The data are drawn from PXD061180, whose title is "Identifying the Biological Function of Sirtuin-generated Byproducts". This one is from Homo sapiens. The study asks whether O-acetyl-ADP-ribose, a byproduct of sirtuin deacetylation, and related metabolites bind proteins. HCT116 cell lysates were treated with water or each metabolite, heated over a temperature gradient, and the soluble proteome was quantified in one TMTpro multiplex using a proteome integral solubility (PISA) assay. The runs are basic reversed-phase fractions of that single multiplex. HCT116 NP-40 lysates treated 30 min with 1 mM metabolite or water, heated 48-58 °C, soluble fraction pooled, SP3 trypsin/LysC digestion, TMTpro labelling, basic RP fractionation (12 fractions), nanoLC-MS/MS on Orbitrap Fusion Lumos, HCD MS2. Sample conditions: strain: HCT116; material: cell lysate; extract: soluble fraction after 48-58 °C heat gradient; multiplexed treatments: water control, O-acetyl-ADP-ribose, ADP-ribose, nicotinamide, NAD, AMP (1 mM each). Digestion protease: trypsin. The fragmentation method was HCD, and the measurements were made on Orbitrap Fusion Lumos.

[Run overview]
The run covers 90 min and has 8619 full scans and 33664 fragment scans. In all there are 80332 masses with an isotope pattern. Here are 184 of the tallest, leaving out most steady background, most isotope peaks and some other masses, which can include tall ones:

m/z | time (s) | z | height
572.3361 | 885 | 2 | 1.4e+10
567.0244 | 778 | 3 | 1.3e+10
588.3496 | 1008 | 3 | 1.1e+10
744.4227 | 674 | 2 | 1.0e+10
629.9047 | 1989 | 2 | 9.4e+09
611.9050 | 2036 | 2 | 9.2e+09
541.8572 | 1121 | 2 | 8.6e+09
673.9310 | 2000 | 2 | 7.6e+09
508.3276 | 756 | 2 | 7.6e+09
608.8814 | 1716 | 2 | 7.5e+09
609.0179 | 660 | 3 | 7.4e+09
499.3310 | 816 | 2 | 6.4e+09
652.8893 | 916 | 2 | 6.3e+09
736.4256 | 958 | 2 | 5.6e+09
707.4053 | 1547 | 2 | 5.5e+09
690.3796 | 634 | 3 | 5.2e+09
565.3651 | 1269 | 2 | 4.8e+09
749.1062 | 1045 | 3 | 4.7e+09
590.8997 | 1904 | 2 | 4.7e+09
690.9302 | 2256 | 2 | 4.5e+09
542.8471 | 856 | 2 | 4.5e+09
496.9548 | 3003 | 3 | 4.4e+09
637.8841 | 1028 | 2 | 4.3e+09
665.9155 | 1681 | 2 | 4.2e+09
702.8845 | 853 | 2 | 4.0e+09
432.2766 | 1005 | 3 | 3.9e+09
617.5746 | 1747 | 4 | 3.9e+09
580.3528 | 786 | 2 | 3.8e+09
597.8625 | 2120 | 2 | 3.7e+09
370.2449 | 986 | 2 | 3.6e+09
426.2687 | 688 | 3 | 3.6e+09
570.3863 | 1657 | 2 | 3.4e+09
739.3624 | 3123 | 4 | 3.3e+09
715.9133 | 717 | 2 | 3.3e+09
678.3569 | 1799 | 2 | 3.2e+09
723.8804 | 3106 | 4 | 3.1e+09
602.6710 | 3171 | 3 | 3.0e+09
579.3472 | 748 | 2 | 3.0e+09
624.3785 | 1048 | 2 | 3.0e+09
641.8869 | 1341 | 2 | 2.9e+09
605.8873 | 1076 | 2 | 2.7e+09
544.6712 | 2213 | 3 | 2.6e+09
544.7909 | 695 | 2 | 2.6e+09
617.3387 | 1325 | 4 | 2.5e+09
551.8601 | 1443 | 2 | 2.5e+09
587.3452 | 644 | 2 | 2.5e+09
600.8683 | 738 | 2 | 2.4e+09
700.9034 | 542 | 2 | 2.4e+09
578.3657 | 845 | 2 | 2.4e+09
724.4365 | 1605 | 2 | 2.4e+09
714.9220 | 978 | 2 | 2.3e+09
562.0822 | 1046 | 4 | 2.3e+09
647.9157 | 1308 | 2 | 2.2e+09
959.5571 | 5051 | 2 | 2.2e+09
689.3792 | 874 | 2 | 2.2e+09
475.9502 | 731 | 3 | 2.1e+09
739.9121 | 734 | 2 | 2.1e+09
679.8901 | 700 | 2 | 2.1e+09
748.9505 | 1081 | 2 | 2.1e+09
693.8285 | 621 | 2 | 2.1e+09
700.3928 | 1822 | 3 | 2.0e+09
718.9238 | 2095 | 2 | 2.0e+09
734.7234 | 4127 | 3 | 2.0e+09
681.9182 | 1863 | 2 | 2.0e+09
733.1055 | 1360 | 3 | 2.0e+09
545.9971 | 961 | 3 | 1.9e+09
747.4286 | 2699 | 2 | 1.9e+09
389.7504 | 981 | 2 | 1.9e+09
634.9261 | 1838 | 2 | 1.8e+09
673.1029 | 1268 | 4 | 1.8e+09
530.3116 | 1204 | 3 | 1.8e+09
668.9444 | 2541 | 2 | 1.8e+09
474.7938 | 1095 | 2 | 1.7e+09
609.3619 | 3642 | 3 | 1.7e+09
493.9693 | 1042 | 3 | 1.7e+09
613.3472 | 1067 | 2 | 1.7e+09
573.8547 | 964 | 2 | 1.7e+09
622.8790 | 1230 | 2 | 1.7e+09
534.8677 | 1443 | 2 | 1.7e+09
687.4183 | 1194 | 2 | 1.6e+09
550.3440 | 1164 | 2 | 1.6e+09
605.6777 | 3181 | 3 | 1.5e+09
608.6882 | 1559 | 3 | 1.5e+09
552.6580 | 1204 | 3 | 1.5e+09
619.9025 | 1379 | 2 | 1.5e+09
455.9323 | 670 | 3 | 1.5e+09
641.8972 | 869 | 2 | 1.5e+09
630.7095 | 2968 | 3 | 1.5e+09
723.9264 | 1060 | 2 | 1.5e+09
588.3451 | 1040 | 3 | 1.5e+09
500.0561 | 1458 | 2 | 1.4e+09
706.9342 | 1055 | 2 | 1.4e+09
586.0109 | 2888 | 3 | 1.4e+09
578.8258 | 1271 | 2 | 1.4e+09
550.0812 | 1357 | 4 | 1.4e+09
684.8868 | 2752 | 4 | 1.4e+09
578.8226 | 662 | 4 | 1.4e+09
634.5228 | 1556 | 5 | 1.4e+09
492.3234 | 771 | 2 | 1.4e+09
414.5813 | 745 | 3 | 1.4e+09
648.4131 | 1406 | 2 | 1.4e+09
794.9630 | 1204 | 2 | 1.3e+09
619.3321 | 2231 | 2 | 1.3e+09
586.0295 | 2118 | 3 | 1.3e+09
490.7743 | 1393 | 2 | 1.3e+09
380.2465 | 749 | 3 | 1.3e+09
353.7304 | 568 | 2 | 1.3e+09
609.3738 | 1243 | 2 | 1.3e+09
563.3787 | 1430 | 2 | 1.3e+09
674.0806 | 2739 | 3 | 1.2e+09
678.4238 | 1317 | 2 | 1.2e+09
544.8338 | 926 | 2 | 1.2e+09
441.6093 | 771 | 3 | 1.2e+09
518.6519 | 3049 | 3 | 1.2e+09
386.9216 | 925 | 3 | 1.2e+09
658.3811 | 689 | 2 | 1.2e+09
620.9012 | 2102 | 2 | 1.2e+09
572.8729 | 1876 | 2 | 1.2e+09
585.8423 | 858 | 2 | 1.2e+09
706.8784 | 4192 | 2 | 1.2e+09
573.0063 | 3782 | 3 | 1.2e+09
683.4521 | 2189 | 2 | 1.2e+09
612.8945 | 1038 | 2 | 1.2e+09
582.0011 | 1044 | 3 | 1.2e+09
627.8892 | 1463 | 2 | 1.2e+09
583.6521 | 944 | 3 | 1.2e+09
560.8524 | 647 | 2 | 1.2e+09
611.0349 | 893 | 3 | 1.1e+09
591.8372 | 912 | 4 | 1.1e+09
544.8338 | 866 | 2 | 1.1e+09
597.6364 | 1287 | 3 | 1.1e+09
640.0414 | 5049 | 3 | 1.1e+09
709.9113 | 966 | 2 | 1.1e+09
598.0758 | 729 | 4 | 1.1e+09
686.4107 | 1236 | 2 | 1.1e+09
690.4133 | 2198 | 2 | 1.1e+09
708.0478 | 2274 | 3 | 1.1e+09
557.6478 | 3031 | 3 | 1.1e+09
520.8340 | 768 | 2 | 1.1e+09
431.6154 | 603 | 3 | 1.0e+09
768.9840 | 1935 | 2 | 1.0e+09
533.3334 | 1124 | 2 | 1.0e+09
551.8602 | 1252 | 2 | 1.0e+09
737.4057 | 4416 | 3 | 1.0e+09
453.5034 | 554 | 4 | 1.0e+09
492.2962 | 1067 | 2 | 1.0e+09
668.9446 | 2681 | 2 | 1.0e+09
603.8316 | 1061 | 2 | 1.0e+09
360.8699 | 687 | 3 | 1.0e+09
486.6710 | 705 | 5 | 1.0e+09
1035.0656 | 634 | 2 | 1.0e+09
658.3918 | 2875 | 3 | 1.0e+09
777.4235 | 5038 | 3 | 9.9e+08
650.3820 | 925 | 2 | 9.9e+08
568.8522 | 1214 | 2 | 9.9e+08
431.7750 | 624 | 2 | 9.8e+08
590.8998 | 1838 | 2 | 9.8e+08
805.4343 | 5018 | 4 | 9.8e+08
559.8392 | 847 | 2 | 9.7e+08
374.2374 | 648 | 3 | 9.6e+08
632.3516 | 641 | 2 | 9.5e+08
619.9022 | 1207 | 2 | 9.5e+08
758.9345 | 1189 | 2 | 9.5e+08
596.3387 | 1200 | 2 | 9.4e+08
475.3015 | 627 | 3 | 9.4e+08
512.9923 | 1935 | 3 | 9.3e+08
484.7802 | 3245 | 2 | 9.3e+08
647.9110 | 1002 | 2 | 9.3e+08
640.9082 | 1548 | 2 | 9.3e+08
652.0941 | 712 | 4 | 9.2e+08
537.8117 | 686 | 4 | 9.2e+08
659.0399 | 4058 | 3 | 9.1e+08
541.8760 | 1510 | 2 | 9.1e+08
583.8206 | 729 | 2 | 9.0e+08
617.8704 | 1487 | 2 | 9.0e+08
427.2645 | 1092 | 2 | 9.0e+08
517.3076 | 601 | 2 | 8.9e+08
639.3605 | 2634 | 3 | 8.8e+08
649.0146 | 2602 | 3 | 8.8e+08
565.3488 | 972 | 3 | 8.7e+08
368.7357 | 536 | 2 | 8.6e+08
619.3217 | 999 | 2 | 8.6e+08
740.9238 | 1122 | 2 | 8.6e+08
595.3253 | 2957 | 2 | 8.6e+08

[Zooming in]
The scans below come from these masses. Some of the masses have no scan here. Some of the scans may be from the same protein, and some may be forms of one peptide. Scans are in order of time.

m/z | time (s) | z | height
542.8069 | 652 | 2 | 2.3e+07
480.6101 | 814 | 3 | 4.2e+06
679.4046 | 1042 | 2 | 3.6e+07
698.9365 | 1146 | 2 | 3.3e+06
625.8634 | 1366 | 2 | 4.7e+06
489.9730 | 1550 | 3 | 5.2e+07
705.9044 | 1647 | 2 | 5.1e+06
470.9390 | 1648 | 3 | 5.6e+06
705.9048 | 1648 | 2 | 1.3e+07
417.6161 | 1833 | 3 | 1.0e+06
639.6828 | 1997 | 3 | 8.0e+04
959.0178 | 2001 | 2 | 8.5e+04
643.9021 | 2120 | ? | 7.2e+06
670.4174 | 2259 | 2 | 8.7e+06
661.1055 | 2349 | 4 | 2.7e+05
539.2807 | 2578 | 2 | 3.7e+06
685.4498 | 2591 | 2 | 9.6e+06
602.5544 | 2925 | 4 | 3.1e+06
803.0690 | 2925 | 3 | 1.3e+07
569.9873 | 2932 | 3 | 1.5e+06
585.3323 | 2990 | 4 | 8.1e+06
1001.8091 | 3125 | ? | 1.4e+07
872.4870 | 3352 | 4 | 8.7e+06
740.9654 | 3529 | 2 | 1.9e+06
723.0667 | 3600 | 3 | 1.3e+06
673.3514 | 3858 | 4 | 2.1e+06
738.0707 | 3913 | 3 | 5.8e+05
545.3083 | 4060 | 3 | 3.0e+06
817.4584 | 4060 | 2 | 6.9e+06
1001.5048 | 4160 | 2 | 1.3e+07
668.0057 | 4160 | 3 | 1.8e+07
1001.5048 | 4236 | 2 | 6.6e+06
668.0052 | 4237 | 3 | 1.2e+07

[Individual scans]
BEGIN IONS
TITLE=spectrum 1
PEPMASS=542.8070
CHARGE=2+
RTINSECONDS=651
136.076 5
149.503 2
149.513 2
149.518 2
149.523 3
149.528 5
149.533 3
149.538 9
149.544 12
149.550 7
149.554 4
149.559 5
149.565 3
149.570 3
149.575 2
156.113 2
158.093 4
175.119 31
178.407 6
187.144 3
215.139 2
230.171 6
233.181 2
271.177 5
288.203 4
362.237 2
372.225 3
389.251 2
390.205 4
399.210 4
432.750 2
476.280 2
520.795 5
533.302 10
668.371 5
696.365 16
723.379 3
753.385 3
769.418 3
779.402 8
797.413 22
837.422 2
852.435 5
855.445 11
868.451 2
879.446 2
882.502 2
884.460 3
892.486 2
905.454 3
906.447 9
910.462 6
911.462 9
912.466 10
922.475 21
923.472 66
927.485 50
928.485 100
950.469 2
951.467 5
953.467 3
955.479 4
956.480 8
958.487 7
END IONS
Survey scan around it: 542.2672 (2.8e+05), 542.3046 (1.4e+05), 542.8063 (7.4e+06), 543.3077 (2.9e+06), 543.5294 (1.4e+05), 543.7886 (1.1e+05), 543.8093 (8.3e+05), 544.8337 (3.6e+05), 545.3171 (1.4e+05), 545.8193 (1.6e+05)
What each peak is: y1 +R at 175.119, y2 +I at 288.203, y3 +T at 389.251, y7 at 723.379, b1 +[TMTpro]-G at 362.237, b3 +GG at 476.280, b4 +G at 533.302, b5 +Y at 696.365, b6 +T at 797.413, y1-17 at 158.093, y2-17 at 271.177, y3-17 at 372.225, b6-18 at 779.402, b7-18 at 892.486, a5 at 668.371, a6 at 769.418, Imm-Y at 136.076
Interpretation: [TMTpro]-GGGGYTIR - near certain, 99%
From: Histone deacetylase 1 (HDAC1, Q13547) (or a close relative)

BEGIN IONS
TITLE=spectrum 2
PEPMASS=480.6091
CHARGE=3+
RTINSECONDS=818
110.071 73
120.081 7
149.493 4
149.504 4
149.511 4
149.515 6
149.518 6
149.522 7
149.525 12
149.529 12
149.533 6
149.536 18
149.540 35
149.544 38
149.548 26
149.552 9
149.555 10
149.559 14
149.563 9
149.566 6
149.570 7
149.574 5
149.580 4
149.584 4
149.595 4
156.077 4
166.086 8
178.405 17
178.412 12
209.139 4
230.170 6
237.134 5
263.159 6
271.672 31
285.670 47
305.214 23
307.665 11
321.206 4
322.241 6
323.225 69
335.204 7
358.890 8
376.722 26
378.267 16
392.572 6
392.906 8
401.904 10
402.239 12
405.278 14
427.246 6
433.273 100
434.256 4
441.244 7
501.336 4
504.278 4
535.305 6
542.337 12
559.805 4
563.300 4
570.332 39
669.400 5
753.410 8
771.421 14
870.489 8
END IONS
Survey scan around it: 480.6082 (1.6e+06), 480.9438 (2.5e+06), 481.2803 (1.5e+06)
What each peak is: -
Interpretation: unidentified

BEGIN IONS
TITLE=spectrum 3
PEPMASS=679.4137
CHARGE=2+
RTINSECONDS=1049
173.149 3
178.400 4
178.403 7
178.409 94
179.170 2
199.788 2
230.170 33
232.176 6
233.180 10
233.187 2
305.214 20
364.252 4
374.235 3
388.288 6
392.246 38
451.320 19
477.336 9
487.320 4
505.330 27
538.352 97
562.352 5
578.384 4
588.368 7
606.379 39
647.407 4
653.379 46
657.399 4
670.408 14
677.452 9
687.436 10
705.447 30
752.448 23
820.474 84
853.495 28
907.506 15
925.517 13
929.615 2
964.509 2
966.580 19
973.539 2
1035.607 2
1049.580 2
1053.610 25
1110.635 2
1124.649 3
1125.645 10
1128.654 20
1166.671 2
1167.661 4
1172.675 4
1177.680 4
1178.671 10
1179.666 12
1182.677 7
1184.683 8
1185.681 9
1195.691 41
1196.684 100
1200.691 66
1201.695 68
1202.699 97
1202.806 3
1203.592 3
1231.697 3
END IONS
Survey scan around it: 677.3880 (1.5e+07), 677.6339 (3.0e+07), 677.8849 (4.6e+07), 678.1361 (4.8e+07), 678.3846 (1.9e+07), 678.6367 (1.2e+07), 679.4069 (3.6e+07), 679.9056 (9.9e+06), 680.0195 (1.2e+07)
What each peak is: y1 +K[TMTpro] at 451.320, y2 +S at 538.352, y3 +D at 653.379, y4 +V at 752.448, y5 +T at 853.495, y6 +L at 966.580, b1 +[TMTpro]-S at 392.246, b2 +L at 505.330, b3 +T at 606.379, b4 +V at 705.447, b5 +D at 820.474, b6 +S at 907.506, b2-18 at 487.320, b3-18 at 588.368, b4-18 at 687.436, a1 at 364.252, a2 at 477.336, a3 at 578.384, a4 at 677.452, p-18^2 at 670.408, cleaved tag at 305.214
Interpretation: [TMTpro]-SLTVDSK[TMTpro] - very likely, 95%
From: Inter-alpha-trypsin inhibitor heavy chain H4 (ITIH4, Q3T052, Bos taurus), a common contaminant

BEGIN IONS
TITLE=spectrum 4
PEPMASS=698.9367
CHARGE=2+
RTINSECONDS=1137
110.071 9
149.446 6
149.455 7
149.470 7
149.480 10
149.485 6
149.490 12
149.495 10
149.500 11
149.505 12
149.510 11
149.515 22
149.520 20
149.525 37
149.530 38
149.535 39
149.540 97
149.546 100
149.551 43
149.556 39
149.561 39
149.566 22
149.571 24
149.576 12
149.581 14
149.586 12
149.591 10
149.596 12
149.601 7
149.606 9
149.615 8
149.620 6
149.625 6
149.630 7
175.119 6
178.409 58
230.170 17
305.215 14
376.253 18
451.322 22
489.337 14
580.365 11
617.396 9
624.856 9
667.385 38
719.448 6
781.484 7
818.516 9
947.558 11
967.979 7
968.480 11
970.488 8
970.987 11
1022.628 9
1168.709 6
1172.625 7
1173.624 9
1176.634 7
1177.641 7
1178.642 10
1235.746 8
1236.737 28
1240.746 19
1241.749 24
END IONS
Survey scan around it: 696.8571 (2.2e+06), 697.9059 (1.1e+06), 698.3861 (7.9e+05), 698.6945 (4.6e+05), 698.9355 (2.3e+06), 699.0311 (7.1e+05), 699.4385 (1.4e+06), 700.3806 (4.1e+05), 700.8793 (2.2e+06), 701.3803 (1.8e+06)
What each peak is: -
Interpretation: unidentified

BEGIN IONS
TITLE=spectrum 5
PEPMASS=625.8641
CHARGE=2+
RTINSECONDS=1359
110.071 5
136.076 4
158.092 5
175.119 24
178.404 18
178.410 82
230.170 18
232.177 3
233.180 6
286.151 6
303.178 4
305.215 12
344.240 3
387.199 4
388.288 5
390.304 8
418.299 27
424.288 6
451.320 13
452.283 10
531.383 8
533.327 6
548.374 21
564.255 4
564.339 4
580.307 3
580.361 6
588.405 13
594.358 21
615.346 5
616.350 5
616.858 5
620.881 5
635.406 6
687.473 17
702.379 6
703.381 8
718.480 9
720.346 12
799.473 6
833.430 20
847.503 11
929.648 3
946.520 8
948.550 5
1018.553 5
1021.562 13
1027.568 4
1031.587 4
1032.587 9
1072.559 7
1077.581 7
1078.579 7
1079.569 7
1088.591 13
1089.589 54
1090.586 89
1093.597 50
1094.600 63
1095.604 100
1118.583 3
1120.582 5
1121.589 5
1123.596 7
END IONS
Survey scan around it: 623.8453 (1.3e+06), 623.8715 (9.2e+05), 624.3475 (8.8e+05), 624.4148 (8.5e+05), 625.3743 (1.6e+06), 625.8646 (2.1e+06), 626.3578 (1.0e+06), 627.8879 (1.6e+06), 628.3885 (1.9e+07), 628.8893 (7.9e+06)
What each peak is: y1 +R at 175.119, y2 +Q at 303.178, y4 +C[Carbamidomethyl]T at 564.255, y6 +GV at 720.346, y7 +I at 833.430, b1 +[TMTpro]-L at 418.299, b2 +I at 531.383, b3 +G at 588.405, b4 +V at 687.473, b5 +C[Carbamidomethyl] at 847.503, b6 +T at 948.550, y1-17 at 158.092, y2-17 at 286.151, y3-17 at 387.199, a1 at 390.304, p-18^2 at 616.858, cleaved tag at 305.215
Interpretation: [TMTpro]-LIGVC[Carbamidomethyl]TQR - near certain, 99%
From: Tyrosine-protein kinase Fer (FER, P16591)

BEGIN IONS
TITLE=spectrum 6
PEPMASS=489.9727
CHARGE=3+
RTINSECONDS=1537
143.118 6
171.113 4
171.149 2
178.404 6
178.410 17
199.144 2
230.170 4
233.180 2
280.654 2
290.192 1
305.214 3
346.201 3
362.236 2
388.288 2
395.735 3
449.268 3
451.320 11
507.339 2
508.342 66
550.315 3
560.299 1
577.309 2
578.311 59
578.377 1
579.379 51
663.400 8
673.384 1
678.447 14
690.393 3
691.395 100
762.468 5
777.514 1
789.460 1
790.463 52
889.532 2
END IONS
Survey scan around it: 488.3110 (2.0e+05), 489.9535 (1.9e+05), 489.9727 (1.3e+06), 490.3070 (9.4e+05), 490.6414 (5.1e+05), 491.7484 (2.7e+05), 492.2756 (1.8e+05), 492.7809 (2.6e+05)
What each peak is: y1 +K[TMTpro] at 451.320, y2 +G at 508.342, y3 +A at 579.379, y3^2 at 290.192, y4 +V at 678.447, y5 +V at 777.514, b1 +[TMTpro]-G at 362.236, b2 +S at 449.268, b3 +E at 578.311, b4 +L at 691.395, b5 +V at 790.463, b6 +V at 889.532, b3-18 at 560.299, b4-18 at 673.384, a3 at 550.315, a4 at 663.400, a5 at 762.468, internal VA-28 at 143.118, internal VA at 171.113, internal VV-28 at 171.149, internal VV at 199.144, cleaved tag at 305.214
Interpretation: [TMTpro]-GSELVVAGK[TMTpro] - toss-up, 60%; [TMTpro]-GSEIVVAGK[TMTpro] - toss-up, 40%
From: Inter-alpha-trypsin inhibitor heavy chain H4 (ITIH4, Q3T052, Bos taurus), a common contaminant

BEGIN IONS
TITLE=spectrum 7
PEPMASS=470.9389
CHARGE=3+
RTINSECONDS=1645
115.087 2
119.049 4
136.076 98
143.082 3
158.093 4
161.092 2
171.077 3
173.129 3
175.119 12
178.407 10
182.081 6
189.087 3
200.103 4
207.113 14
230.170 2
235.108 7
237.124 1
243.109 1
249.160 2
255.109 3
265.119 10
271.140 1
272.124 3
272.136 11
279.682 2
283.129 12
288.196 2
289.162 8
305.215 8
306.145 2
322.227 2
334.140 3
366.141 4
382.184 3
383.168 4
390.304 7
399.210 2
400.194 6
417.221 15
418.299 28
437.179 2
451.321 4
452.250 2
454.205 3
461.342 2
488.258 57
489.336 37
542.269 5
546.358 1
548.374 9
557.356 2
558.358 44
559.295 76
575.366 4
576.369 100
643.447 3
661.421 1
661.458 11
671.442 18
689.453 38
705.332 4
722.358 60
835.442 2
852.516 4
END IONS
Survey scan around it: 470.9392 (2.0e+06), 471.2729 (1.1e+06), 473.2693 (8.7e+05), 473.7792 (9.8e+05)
What each peak is: y1 +R at 175.119, y2 +N at 289.162, y3 +Q at 417.221, y4 +A at 488.258, y5 +A at 559.295, y6 +Y at 722.358, y7 +I at 835.442, b1 +[TMTpro]-L at 418.299, b2 +A at 489.336, b3 +S at 576.369, b4 +I at 689.453, b5 +Y at 852.516, y1-17 at 158.093, y2-17 at 272.136, y3-18 at 399.210, y3-17 at 400.194, y5-17 at 542.269, y6-17 at 705.332, b3-18 at 558.358, b4-18 at 671.442, a1 at 390.304, a2 at 461.342, a3 at 548.374, a4 at 661.458, internal AA-28 at 115.087, internal AA at 143.082, internal AQ at 200.103, internal YA-28 at 207.113, internal YA at 235.108, internal QN at 243.109, internal AAQ at 271.140, internal YAA at 306.145, Imm-Y at 136.076, cleaved tag at 305.215
Interpretation: [TMTpro]-LASIYAAQNR - near certain, 99%
From: Tetratricopeptide repeat protein 19, mitochondrial (TTC19, Q6DKK2)

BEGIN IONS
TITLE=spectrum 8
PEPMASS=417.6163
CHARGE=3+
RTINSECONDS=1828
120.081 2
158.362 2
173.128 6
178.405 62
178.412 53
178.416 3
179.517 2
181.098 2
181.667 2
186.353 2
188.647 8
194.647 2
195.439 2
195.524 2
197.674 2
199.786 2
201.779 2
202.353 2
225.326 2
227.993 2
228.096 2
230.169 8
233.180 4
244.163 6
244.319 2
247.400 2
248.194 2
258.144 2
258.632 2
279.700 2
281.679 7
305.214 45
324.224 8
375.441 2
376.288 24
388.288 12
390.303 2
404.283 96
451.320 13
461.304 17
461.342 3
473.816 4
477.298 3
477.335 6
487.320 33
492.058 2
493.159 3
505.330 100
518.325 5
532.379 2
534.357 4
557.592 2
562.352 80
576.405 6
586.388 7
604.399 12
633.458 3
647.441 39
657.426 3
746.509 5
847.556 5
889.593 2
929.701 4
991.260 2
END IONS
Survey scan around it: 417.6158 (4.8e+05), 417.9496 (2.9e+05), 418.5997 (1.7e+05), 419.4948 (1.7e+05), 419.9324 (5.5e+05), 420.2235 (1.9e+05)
What each peak is: -
Interpretation: unassigned

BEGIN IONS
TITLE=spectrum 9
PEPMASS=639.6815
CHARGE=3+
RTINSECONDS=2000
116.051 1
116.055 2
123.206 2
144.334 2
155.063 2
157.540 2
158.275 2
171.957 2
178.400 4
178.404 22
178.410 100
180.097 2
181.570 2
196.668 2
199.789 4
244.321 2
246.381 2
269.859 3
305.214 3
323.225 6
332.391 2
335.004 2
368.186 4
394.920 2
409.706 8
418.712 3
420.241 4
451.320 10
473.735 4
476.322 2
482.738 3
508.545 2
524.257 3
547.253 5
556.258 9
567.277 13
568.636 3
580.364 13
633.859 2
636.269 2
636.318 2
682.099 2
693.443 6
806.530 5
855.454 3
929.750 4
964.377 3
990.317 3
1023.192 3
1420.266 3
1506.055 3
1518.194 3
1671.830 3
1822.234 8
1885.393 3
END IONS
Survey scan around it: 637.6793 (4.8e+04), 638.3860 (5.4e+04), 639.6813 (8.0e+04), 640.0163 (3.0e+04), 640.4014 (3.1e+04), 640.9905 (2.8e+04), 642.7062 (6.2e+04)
What each peak is: y1 +K[TMTpro] at 451.320, y2 +E at 580.364, y3 +L at 693.443, y4 +L at 806.530, b1 +[TMTpro]-D at 420.241, b2 +M[Oxidation] at 567.277, cleaved tag at 305.214
Interpretation: [TMTpro]-DM[Oxidation]PATQM[Oxidation]LLEK[TMTpro] - near certain, 99%
From: STE20-related kinase adapter protein alpha (STRADA, Q7RTN6)

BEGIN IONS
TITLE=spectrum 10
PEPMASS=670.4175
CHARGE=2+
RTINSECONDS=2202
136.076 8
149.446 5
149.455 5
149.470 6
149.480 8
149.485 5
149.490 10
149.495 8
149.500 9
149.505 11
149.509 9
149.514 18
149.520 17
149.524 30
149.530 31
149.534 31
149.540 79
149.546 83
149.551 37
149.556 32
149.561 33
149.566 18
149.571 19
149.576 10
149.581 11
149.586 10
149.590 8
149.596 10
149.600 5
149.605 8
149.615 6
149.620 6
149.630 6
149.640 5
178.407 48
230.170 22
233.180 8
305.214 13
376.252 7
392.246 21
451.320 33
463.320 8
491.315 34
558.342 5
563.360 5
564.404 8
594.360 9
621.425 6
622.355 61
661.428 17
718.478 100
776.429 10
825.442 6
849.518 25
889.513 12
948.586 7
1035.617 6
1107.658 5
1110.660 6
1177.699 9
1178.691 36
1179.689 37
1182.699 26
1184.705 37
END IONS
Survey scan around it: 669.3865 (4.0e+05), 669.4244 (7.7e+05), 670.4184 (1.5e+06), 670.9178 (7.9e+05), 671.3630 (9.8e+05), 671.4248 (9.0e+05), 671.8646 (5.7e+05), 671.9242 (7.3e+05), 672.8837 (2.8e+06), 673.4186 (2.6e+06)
What each peak is: y1 +K[TMTpro] at 451.320, y2 +L at 564.404, y3 +G at 621.425, y4 +P at 718.478, y5 +M at 849.518, y6 +V at 948.586, b1 +[TMTpro]-S at 392.246, b2 +V at 491.315, b3 +M at 622.355, b5 +PG at 776.429, b6 +L at 889.513, a2 at 463.320, a3 at 594.360, cleaved tag at 305.214
Interpretation: [TMTpro]-SVMPGLK[TMTpro] - near certain, 99%
From: Inter-alpha-trypsin inhibitor heavy chain H4 (ITIH4, Q3T052, Bos taurus), a common contaminant

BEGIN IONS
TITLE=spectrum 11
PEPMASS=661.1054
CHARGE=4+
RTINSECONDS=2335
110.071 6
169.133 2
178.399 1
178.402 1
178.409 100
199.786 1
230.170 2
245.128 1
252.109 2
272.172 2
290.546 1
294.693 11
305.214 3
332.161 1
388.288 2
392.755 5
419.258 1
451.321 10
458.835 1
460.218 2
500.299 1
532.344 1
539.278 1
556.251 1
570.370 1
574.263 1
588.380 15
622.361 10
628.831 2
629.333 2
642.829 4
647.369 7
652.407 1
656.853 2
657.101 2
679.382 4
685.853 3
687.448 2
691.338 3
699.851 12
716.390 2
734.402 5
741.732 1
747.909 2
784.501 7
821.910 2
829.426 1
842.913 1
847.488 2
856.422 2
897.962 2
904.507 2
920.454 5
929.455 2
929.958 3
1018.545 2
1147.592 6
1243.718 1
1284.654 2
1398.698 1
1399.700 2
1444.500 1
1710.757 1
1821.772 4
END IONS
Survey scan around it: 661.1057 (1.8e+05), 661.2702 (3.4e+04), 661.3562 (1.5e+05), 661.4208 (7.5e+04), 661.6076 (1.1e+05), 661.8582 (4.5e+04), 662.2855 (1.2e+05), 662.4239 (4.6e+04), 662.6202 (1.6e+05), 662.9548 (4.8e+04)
What each peak is: y1 +K[TMTpro] at 451.321, y2 +H at 588.380, y2^2 at 294.693, y3 +V at 687.448, y4 +P at 784.501, y4^2 at 392.755, y6^2 +SQ at 500.299, y8 +PF at 1243.718, y8^2 at 622.361, y9^2 +N at 679.382, y10^2 +H at 747.909, y13^2 +GNE at 897.962, b1 +[TMTpro]-N at 419.258, b2 +L at 532.344, b3 +D at 647.369, b4 +S at 734.402, b5 +L at 847.488, b6 +G at 904.507, b7 +N at 1018.545, b8 +E at 1147.592, b9 +H at 1284.654, b9^2 at 642.829, b10 +N at 1398.698, b10^2 at 699.851, b12^2 +PF at 821.910, b14^2 +SQ at 929.455, y2-18 at 570.370, b4-18 at 716.390, b10-17^2 at 691.338, b13-18^2 at 856.422, b14-18^2 at 920.454, p-17^4 at 656.853, internal PF at 245.128, internal HN at 252.109, internal PFS at 332.161, internal PFSQ at 460.218, Imm-H at 110.071, cleaved tag at 305.214, p-17^4 13C at 657.101, b14^2 13C at 929.958, b10 13C at 1399.700
Interpretation: [TMTpro]-NLDSLGNEHNPFSQPVHK[TMTpro] - near certain, 99%
From: Beta/gamma crystallin domain-containing protein 1 (CRYBG1, Q9Y4K1)

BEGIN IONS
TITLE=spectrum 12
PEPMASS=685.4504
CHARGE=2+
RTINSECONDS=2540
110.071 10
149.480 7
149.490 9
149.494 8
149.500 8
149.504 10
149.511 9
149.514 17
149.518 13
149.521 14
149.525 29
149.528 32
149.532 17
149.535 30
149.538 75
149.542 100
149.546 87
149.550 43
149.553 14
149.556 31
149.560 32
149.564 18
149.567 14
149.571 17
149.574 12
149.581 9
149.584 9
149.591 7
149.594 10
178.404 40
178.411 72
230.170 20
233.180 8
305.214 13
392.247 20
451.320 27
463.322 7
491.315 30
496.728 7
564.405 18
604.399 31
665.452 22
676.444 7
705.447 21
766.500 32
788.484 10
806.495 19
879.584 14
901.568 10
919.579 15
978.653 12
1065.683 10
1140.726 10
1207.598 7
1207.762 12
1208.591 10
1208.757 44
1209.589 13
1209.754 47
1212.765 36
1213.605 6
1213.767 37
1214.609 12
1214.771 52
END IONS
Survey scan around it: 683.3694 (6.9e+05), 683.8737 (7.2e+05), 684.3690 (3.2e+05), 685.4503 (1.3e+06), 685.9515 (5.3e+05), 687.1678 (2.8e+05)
What each peak is: y1 +K[TMTpro] at 451.320, y2 +L at 564.405, y3 +T at 665.452, y4 +T at 766.500, y5 +I at 879.584, y6 +V at 978.653, b1 +[TMTpro]-S at 392.247, b2 +V at 491.315, b3 +I at 604.399, b4 +T at 705.447, b5 +T at 806.495, b6 +L at 919.579, b5-18 at 788.484, b6-18 at 901.568, a2 at 463.322, p-18^2 at 676.444, cleaved tag at 305.214
Interpretation: [TMTpro]-SVITTLK[TMTpro] - near certain, 99%
From: WD repeat and FYVE domain-containing protein 1 (WDFY1, Q8IWB7)

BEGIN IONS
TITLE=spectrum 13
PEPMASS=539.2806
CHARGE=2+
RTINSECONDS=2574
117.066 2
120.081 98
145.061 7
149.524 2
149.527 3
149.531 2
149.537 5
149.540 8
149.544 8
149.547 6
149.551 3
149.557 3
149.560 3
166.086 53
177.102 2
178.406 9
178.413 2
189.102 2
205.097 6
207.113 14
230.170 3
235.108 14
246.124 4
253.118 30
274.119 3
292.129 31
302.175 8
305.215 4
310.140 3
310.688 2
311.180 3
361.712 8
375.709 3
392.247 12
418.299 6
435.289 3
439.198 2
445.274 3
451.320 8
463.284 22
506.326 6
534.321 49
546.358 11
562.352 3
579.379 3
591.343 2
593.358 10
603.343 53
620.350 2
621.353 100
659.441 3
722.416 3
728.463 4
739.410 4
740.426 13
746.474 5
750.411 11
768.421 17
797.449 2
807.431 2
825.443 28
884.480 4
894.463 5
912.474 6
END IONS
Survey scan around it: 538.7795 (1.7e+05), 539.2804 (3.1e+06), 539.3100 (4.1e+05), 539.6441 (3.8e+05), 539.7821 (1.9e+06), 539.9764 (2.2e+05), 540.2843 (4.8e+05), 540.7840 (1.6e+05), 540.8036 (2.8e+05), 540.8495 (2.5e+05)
What each peak is: y1 +F at 166.086, y2 +S at 253.118, y3 +G at 310.140, b1 +[TMTpro]-S at 392.247, b2 +A at 463.284, b3 +A at 534.321, b4 +S at 621.353, b5 +F at 768.421, b6 +G at 825.443, b7 +S at 912.474, y2-18 at 235.108, y3-18 at 292.129, y4-18 at 439.198, b2-18 at 445.274, b4-18 at 603.343, b5-18 at 750.411, b6-18 at 807.431, b7-18 at 894.463, a2 at 435.289, a3 at 506.326, a4 at 593.358, a5 at 740.426, a6 at 797.449, a7 at 884.480, internal GS-28 at 117.066, internal GS at 145.061, internal FG-28 at 177.102, internal FG at 205.097, Imm-F at 120.081, cleaved tag at 305.215
Interpretation: [TMTpro]-SAASFGSF - near certain, 99%
From: MHC class II regulatory factor RFX1 (RFX1, P22670) (or a close relative)

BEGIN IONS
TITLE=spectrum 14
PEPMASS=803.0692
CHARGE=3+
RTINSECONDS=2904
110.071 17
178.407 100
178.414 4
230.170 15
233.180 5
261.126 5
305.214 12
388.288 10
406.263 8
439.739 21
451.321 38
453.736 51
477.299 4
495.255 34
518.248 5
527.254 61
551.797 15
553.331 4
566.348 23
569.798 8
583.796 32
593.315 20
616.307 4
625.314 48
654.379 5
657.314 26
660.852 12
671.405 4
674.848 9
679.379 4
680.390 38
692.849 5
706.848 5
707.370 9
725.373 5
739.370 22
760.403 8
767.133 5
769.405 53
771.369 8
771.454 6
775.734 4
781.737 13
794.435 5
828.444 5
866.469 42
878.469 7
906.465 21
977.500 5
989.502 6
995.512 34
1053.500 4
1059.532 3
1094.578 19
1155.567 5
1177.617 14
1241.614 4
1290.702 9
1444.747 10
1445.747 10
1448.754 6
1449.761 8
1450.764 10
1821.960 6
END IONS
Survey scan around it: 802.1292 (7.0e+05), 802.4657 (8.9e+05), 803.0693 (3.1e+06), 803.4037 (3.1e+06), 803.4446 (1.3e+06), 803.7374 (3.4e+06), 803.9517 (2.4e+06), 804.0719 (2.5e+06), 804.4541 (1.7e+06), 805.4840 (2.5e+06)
What each peak is: y1 +K[TMTpro] at 451.321, y2 +D at 566.348, y3 +N at 680.390, y4 +W at 866.469, y5 +E at 995.512, y6 +V at 1094.578, y7 +M[Oxidation] at 1241.614, b1 +[TMTpro]-T at 406.263, b2 +F at 553.331, b3 +T at 654.379, b4 +D at 769.405, b5 +H at 906.465, b5^2 at 453.736, b6 +M[Oxidation] at 1053.500, b6^2 at 527.254, b7^2 +L at 583.796, b8^2 +M[Oxidation] at 657.314, b9^2 +V at 706.848, b10^2 +E at 771.369, y5-18 at 977.500, y7-64 at 1177.617, y8-64 at 1290.702, b6-64 at 989.502, b6-18^2 at 518.248, a5 at 878.469, p-64^3 at 781.737, internal M[Oxidation]L at 261.126, Imm-H at 110.071, cleaved tag at 305.214
Interpretation: [TMTpro]-TFTDHM[Oxidation]LM[Oxidation]VEWNDK[TMTpro] - near certain, 99%
From: Branched-chain-amino-acid aminotransferase, mitochondrial (BCAT2, O15382)

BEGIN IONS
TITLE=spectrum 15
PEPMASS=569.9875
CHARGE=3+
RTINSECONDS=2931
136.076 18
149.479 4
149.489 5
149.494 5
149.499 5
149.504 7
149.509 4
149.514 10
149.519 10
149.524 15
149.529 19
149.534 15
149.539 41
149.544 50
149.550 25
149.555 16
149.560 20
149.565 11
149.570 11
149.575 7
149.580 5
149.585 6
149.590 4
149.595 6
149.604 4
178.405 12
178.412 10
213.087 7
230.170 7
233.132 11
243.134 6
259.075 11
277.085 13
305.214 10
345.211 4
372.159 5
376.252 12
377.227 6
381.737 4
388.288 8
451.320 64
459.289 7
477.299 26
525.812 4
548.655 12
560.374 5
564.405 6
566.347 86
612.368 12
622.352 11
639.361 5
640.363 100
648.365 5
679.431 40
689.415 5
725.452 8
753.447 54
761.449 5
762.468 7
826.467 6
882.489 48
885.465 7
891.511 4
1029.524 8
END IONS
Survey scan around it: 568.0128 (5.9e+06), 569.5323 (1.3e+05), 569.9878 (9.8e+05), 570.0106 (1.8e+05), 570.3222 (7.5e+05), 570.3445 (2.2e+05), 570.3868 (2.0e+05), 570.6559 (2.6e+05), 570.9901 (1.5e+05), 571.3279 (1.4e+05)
What each peak is: y1 +K[TMTpro] at 451.320, y2 +D at 566.347, y3 +L at 679.431, y4 +M[Oxidation] at 826.467, b1 +[TMTpro]-A at 376.252, b2 +T at 477.299, b3 +Y at 640.363, b4 +L at 753.447, b5 +E at 882.489, b6 +M[Oxidation] at 1029.524, y4-64 at 762.468, y5-64 at 891.511, b2-18 at 459.289, b3-18 at 622.352, a3 at 612.368, a4 at 725.452, p-64^3 at 548.655, internal LE at 243.134, internal EM[Oxidation]-18 at 259.075, internal EM[Oxidation] at 277.085, Imm-Y at 136.076, cleaved tag at 305.214
Interpretation: [TMTpro]-ATYLEM[Oxidation]LDK[TMTpro] - near certain, 99%
From: Protein MON2 homolog (MON2, Q7Z3U7)

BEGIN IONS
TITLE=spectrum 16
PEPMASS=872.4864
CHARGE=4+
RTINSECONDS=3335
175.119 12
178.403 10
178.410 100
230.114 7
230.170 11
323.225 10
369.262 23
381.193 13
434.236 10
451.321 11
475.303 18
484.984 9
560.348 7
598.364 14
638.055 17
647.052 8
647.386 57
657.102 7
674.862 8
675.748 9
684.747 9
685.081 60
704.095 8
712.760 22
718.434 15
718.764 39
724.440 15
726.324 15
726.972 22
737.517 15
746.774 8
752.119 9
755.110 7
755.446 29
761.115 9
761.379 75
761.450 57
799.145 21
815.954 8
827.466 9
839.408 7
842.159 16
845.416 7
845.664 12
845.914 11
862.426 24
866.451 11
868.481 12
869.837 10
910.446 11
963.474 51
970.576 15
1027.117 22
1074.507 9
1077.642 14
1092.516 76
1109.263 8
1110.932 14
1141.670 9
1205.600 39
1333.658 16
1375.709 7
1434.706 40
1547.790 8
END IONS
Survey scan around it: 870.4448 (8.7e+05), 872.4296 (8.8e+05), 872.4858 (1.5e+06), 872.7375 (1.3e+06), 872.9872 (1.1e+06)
What each peak is: y1 +R at 175.119, y4 +TAS at 434.236, y7 +PTE at 761.379, y7^2 at 381.193, y8 +T at 862.426, y9 +T at 963.474, y10 +E at 1092.516, y11 +I at 1205.600, y12 +Q at 1333.658, y13 +T at 1434.706, y14 +I at 1547.790, y22^2 at 1375.709, b1 +[TMTpro]-K[TMTpro] at 737.517, b1^2 at 369.262, b3^2 +PD at 475.303, b5^2 +AK[TMTpro] at 726.972, b5^3 at 484.984, b7^3 +PE at 560.348, b8^3 +N at 598.364, b9^2 +F at 970.576, b9^3 at 647.386, b10^2 +I at 1027.117, b10^3 at 685.081, b11^2 +T at 1077.642, b11^3 at 718.764, b12^2 +Q at 1141.670, b12^3 at 761.450, b13^3 +I at 799.145, b14^3 +E at 842.159, y10-18 at 1074.507, internal TQ at 230.114
Interpretation: [TMTpro]-K[TMTpro]PDAK[TMTpro]PENFITQIETTPTETASR - near certain, 99%
From: Kinetochore-associated protein NSL1 homolog (NSL1, Q96IY1)

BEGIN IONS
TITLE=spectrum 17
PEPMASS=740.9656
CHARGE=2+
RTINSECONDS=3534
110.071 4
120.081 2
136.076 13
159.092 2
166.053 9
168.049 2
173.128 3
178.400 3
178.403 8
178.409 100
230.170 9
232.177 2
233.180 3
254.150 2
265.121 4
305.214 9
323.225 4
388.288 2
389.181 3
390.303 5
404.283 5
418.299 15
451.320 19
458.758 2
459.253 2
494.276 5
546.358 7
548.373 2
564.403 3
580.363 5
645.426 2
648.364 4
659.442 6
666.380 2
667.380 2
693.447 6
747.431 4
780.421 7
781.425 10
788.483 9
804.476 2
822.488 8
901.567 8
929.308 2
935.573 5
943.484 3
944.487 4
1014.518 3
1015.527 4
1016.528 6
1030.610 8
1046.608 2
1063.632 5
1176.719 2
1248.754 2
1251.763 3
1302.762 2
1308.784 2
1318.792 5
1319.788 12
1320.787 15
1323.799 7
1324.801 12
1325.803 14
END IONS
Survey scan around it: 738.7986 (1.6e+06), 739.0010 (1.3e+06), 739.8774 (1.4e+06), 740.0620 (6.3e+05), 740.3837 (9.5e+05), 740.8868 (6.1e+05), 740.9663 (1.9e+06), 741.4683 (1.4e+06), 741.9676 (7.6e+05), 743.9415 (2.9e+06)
What each peak is: y1 +K[TMTpro] at 451.320, y2 +E at 580.363, y3 +L at 693.447, y4 +E at 822.488, y5 +L at 935.573, y6 +Q at 1063.632, b1 +[TMTpro]-L at 418.299, b2 +Q at 546.358, b3 +L at 659.442, b4 +E at 788.483, b5 +L at 901.567, b6 +E at 1030.610, y4-18 at 804.476, y6-17 at 1046.608, a1 at 390.303, cleaved tag at 305.214
Interpretation: [TMTpro]-LQLELEK[TMTpro] - near certain, 98%
From: Kinesin heavy chain isoform 5A (KIF5A, Q12840)

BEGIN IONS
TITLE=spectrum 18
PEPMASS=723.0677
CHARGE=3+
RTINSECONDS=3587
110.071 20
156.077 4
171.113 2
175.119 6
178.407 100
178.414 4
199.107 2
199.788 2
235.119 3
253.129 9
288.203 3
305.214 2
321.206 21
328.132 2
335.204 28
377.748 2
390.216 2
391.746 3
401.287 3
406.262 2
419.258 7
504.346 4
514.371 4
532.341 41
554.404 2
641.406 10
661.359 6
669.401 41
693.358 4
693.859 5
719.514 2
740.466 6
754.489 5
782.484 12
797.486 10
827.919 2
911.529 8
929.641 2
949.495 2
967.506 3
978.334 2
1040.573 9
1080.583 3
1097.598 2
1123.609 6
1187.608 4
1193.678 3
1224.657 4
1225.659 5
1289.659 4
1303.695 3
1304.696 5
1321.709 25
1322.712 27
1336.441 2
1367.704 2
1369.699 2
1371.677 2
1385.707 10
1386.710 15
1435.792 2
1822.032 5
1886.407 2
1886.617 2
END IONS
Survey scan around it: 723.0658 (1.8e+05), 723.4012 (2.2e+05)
What each peak is: y1 +R at 175.119, y2 +L at 288.203, y3 +I at 401.287, y4 +L at 514.371, y6 +PE at 740.466, y7 +G at 797.486, y8 +N at 911.529, y9 +E at 1040.573, y10 +M[Oxidation] at 1187.608, y12 +PT at 1385.707, y12^2 at 693.358, b1 +[TMTpro]-N at 419.258, b2 +L at 532.341, b3 +H at 669.401, b3^2 at 335.204, b4 +I at 782.484, b4^2 at 391.746, y10-64 at 1123.609, y11-64 at 1224.657, y12-64 at 1321.709, y12-18 at 1367.704, y12-64^2 at 661.359, a2 at 504.346, a3 at 641.406, a4 at 754.489, internal PT-28 at 171.113, internal PT at 199.107, Imm-H at 110.071, cleaved tag at 305.214, y12^2 13C at 693.859, y12-64 13C at 1322.712, y12 13C at 1386.710
Interpretation: [TMTpro]-NLHIPTM[Oxidation]ENGPELILR - near certain, 99%
From: Branched-chain-amino-acid aminotransferase, mitochondrial (BCAT2, O15382)

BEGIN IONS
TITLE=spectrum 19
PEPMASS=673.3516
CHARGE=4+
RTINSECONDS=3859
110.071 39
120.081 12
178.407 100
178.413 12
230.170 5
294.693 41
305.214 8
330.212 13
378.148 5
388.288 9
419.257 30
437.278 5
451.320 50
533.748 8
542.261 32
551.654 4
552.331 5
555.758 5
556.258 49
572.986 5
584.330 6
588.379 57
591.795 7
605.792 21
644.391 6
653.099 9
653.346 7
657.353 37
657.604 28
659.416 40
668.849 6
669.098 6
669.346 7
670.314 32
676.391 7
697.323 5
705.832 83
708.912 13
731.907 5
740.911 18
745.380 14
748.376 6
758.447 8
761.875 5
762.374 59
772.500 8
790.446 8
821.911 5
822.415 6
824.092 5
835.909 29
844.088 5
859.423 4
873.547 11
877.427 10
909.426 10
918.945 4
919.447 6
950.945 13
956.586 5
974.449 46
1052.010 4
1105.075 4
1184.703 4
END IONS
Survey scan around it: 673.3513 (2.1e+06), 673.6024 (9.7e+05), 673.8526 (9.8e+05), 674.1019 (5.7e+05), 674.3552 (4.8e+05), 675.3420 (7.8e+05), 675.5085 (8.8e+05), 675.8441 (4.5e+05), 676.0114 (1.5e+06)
What each peak is: y1 +K[TMTpro] at 451.320, y2 +H at 588.379, y2^2 at 294.693, y3 +A at 659.416, y3^2 at 330.212, y4 +L at 772.500, y5 +T at 873.547, y5^2 at 437.278, y7^2 +FM[Oxidation] at 584.330, y9^2 +AI at 676.391, y10^2 +E at 740.911, y11^2 +V at 790.446, y12^3 +H at 572.986, b1 +[TMTpro]-N at 419.257, b4 +PND at 745.380, b5 +N at 859.423, b6 +D at 974.449, b7^2 +H at 556.258, b8^2 +V at 605.792, b9^2 +E at 670.314, b10^2 +A at 705.832, b11^2 +I at 762.374, b12^2 +F at 835.909, b13^2 +M[Oxidation] at 909.426, b16^2 +TLA at 1052.010, y6-64 at 956.586, y7-64^2 at 552.331, y9-64^2 at 644.391, y10-64^2 at 708.912, y10-18^2 at 731.907, y11-64^2 at 758.447, b10-17^2 at 697.323, b14-18^2 at 950.945, p-64^4 at 657.353, p-18^4 at 668.849, p-17^4 at 669.098, Imm-H at 110.071, Imm-F at 120.081, cleaved tag at 305.214, p-64^4 13C at 657.604, p-17^4 13C at 669.346
Interpretation: [TMTpro]-NPNDNDHVEAIFM[Oxidation]TLAHK[TMTpro] - near certain, 99%
From: Ras-related protein Rab-33B (RAB33B, Q9H082)

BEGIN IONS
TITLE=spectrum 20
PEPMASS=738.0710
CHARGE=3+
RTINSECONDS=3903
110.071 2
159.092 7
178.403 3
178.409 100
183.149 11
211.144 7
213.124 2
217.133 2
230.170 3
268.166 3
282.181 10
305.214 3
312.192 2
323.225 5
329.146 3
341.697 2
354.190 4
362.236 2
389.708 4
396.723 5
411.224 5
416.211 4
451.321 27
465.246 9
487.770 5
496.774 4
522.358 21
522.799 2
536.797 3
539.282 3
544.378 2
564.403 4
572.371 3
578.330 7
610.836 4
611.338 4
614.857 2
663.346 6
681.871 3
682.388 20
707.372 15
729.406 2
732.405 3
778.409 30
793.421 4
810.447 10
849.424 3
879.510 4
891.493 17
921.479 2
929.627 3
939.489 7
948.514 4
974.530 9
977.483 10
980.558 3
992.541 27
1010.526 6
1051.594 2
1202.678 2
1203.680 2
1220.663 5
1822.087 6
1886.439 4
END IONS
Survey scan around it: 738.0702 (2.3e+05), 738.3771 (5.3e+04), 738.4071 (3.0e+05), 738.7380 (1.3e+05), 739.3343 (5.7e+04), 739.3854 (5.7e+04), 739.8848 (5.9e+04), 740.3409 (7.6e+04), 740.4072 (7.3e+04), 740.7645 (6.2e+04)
What each peak is: y1 +K[TMTpro] at 451.321, y2 +A at 522.358, y3 +C[Carbamidomethyl] at 682.388, y3^2 at 341.697, y4 +Q at 810.447, y5 +E at 939.489, y6 +A at 1010.526, y8 +PL at 1220.663, y8^2 at 610.836, b1 +[TMTpro]-C[Carbamidomethyl] at 465.246, b2 +L at 578.330, b3 +E at 707.372, b4 +A at 778.409, b5 +L at 891.493, b6 +T at 992.541, b8 +PL at 1202.678, y4-17 at 793.421, y5-18 at 921.479, b6-18 at 974.530, internal PL-28 at 183.149, internal PL at 211.144, internal PLA at 282.181, internal LTP at 312.192, internal AEQ at 329.146, internal PLAE at 411.224, internal PLAEQ at 539.282, cleaved tag at 305.214, y8^2 13C at 611.338, b8 13C at 1203.680
Interpretation: [TMTpro]-C[Carbamidomethyl]LEALTPLAEQC[Carbamidomethyl]AK[TMTpro] - near certain, 99%
From: Exportin-4 (XPO4, Q9C0E2)

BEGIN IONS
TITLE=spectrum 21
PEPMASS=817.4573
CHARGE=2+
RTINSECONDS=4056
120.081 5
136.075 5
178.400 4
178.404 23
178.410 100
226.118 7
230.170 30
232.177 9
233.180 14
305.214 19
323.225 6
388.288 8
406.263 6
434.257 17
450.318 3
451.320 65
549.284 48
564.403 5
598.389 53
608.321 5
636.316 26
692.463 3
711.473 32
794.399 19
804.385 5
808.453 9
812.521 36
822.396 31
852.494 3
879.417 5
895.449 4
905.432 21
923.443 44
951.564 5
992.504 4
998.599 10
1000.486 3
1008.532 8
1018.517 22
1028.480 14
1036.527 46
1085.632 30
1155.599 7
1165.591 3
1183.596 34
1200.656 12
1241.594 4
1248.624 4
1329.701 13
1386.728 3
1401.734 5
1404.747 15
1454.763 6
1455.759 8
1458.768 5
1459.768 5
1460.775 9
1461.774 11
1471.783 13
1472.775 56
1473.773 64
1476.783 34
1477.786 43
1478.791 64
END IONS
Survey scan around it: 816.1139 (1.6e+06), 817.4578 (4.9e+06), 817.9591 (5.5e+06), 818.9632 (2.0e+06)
What each peak is: y1 +K[TMTpro] at 451.320, y2 +F at 598.389, y3 +L at 711.473, y4 +T at 812.521, y5 +W at 998.599, y6 +S at 1085.632, y7 +D at 1200.656, b1 +[TMTpro]-E at 434.257, b2 +D at 549.284, b3 +S at 636.316, b4 +W at 822.396, b5 +T at 923.443, b6 +L at 1036.527, b7 +F at 1183.596, b4-18 at 804.385, b5-18 at 905.432, b6-18 at 1018.517, b7-18 at 1165.591, a1 at 406.263, a3 at 608.321, a4 at 794.399, a5 at 895.449, a6 at 1008.532, a7 at 1155.599, p-18^2 at 808.453, Imm-F at 120.081, cleaved tag at 305.214
Interpretation: [TMTpro]-EDSWTLFK[TMTpro] - near certain, 99%
From: FMR1-interacting protein NUFIP2 (NUFIP2, Q7Z417)

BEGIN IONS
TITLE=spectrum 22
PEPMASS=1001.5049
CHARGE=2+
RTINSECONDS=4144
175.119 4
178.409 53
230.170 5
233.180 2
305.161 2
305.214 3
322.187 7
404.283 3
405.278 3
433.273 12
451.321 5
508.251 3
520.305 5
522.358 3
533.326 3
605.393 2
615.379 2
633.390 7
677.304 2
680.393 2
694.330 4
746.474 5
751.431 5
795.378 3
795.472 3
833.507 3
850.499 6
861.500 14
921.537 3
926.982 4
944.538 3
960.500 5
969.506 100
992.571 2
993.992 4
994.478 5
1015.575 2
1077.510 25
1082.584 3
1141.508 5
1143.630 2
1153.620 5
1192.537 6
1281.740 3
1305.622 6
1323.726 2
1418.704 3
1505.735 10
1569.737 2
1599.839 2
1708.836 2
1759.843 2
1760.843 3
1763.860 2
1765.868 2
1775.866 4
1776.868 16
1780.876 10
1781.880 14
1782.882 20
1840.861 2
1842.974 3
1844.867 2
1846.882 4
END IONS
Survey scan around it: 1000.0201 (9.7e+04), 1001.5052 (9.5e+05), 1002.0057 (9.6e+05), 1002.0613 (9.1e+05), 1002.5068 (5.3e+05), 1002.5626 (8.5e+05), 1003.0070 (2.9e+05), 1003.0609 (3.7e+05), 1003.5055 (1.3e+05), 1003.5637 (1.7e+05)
What each peak is: y1 +R at 175.119, y2 +F at 322.187, y4 +GE at 508.251, y5 +W at 694.330, y6 +T at 795.378, y8 +AQ at 994.478, y9 +M[Oxidation] at 1141.508, y13 at 1569.737, b1 +[TMTpro]-Q at 433.273, b2 +S at 520.305, b3 +L at 633.390, b4 +L at 746.474, b5 +D at 861.500, y2-17 at 305.161, y5-17 at 677.304, y9-64 at 1077.510, y10-64 at 1192.537, y11-64 at 1305.622, y12-64 at 1418.704, y13-64 at 1505.735, b3-18 at 615.379, b6-64 at 944.538, b7-64 at 1015.575, b8-64 at 1143.630, a1 at 405.278, a3 at 605.393, a5 at 833.507, p-64^2 at 969.506, cleaved tag at 305.214
Interpretation: [TMTpro]-QSLLDM[Oxidation]AQTWGEFR - near certain, 99%
From: Branched-chain-amino-acid aminotransferase, mitochondrial (BCAT2, O15382)

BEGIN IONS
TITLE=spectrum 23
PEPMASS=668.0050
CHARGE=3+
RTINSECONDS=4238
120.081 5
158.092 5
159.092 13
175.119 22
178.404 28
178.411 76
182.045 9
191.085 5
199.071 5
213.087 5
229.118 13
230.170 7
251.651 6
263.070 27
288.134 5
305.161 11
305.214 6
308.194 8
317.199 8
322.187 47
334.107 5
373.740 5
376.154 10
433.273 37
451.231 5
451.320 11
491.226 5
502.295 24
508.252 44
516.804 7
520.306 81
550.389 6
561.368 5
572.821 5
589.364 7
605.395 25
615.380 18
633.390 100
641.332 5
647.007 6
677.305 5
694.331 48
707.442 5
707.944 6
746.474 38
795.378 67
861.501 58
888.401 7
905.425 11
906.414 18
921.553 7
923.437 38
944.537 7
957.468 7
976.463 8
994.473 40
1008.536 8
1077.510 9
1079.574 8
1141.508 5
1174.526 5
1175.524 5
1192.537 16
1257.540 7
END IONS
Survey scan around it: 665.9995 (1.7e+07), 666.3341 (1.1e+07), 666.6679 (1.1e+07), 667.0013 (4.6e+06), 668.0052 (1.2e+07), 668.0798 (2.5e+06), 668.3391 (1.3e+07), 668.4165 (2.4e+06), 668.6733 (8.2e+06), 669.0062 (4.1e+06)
Same neutral mass as scan 22, at another charge, but 2 min later. The peaks in common include scan 22's b5, y1, y2, y4, y5, y6, y8 and y9.
What each peak is: y1 +R at 175.119, y2 +F at 322.187, y3 +E at 451.231, y4 +G at 508.252, y5 +W at 694.331, y6 +T at 795.378, y7 +Q at 923.437, y8 +A at 994.473, y9 +M[Oxidation] at 1141.508, b1 +[TMTpro]-Q at 433.273, b2 +S at 520.306, b3 +L at 633.390, b4 +L at 746.474, b5 +D at 861.501, b6 +M[Oxidation] at 1008.536, b7 +A at 1079.574, y1-17 at 158.092, y2-17 at 305.161, y4-17 at 491.226, y5-17 at 677.305, y7-18 at 905.425, y7-17 at 906.414, y8-18 at 976.463, y9-64 at 1077.510, y10-64 at 1192.537, b2-18 at 502.295, b3-18 at 615.380, b6-64 at 944.537, a3 at 605.395, internal LD at 229.118, internal DM[Oxidation] at 263.070, internal TW at 288.134, internal DM[Oxidation]A at 334.107, internal LDM[Oxidation] at 376.154, Imm-F at 120.081, Imm-W at 159.092, cleaved tag at 305.214
Interpretation: [TMTpro]-QSLLDM[Oxidation]AQTWGEFR - near certain, 99%
From: Branched-chain-amino-acid aminotransferase, mitochondrial (BCAT2, O15382)

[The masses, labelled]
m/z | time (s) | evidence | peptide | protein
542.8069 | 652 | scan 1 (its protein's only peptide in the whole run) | [TMTpro]-GGGGYTIR | HDAC1 (or a close relative) (rests on one peptide)
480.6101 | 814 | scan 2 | not assigned | -
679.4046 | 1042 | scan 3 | [TMTpro]-SLTVDSK[TMTpro] | ITIH4 of Bos taurus, a contaminant
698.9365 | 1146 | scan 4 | not assigned | -
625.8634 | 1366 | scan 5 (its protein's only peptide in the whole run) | [TMTpro]-LIGVC[Carbamidomethyl]TQR | FER (rests on one peptide)
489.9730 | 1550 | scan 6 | [TMTpro]-GSELVVAGK[TMTpro] (I or L uncertain) | ITIH4 of Bos taurus, a contaminant
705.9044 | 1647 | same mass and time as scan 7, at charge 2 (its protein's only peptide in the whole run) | [TMTpro]-LASIYAAQNR | TTC19 (rests on one peptide)
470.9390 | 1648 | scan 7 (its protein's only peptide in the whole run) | [TMTpro]-LASIYAAQNR | TTC19 (rests on one peptide)
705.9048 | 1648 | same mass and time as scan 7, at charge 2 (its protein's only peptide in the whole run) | [TMTpro]-LASIYAAQNR | TTC19 (rests on one peptide)
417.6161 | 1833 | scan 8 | not assigned | -
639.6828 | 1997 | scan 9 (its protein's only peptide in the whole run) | [TMTpro]-DM[Oxidation]PATQM[Oxidation]LLEK[TMTpro] | STRADA (rests on one peptide)
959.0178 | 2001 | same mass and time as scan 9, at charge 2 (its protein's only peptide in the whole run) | [TMTpro]-DM[Oxidation]PATQM[Oxidation]LLEK[TMTpro] | STRADA (rests on one peptide)
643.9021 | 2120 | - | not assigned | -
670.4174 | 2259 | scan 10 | [TMTpro]-SVMPGLK[TMTpro] | ITIH4 of Bos taurus, a contaminant
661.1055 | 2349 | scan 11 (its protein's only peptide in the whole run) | [TMTpro]-NLDSLGNEHNPFSQPVHK[TMTpro] | CRYBG1 (rests on one peptide)
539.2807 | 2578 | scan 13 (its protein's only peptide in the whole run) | [TMTpro]-SAASFGSF | RFX1 (or a close relative) (rests on one peptide)
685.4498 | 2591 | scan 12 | [TMTpro]-SVITTLK[TMTpro] | WDFY1
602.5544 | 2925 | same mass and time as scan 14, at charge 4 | [TMTpro]-TFTDHM[Oxidation]LM[Oxidation]VEWNDK[TMTpro] | BCAT2
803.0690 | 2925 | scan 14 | [TMTpro]-TFTDHM[Oxidation]LM[Oxidation]VEWNDK[TMTpro] | BCAT2
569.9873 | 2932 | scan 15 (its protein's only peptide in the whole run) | [TMTpro]-ATYLEM[Oxidation]LDK[TMTpro] | MON2 (rests on one peptide)
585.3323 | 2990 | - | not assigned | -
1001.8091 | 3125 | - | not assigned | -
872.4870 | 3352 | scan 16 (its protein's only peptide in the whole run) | [TMTpro]-K[TMTpro]PDAK[TMTpro]PENFITQIETTPTETASR | NSL1 (rests on one peptide)
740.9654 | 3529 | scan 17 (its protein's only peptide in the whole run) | [TMTpro]-LQLELEK[TMTpro] | KIF5A (rests on one peptide)
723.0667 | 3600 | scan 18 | [TMTpro]-NLHIPTM[Oxidation]ENGPELILR | BCAT2
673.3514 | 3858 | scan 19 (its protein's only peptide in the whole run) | [TMTpro]-NPNDNDHVEAIFM[Oxidation]TLAHK[TMTpro] | RAB33B (rests on one peptide)
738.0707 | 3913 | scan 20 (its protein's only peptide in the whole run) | [TMTpro]-C[Carbamidomethyl]LEALTPLAEQC[Carbamidomethyl]AK[TMTpro] | XPO4 (rests on one peptide)
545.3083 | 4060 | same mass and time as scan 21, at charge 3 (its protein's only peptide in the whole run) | [TMTpro]-EDSWTLFK[TMTpro] | NUFIP2 (rests on one peptide)
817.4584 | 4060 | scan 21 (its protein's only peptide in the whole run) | [TMTpro]-EDSWTLFK[TMTpro] | NUFIP2 (rests on one peptide)
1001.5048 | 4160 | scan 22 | [TMTpro]-QSLLDM[Oxidation]AQTWGEFR | BCAT2
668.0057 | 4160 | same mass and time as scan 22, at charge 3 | [TMTpro]-QSLLDM[Oxidation]AQTWGEFR | BCAT2
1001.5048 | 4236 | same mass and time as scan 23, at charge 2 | [TMTpro]-QSLLDM[Oxidation]AQTWGEFR | BCAT2
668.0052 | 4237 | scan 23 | [TMTpro]-QSLLDM[Oxidation]AQTWGEFR | BCAT2

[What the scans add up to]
- Scans 3, 6 and 10: 3 peptides of Inter-alpha-trypsin inhibitor heavy chain H4 (ITIH4, Q3T052, Bos taurus), a common contaminant. These scans cover residues 38-44, 489-497 and 806-812 of its 916 residues.
- Scans 14, 18, 22 and 23: 3 peptides of Branched-chain-amino-acid aminotransferase, mitochondrial (BCAT2, O15382). These scans cover residues 60-73, 299-312 and 356-371 of its 392 residues.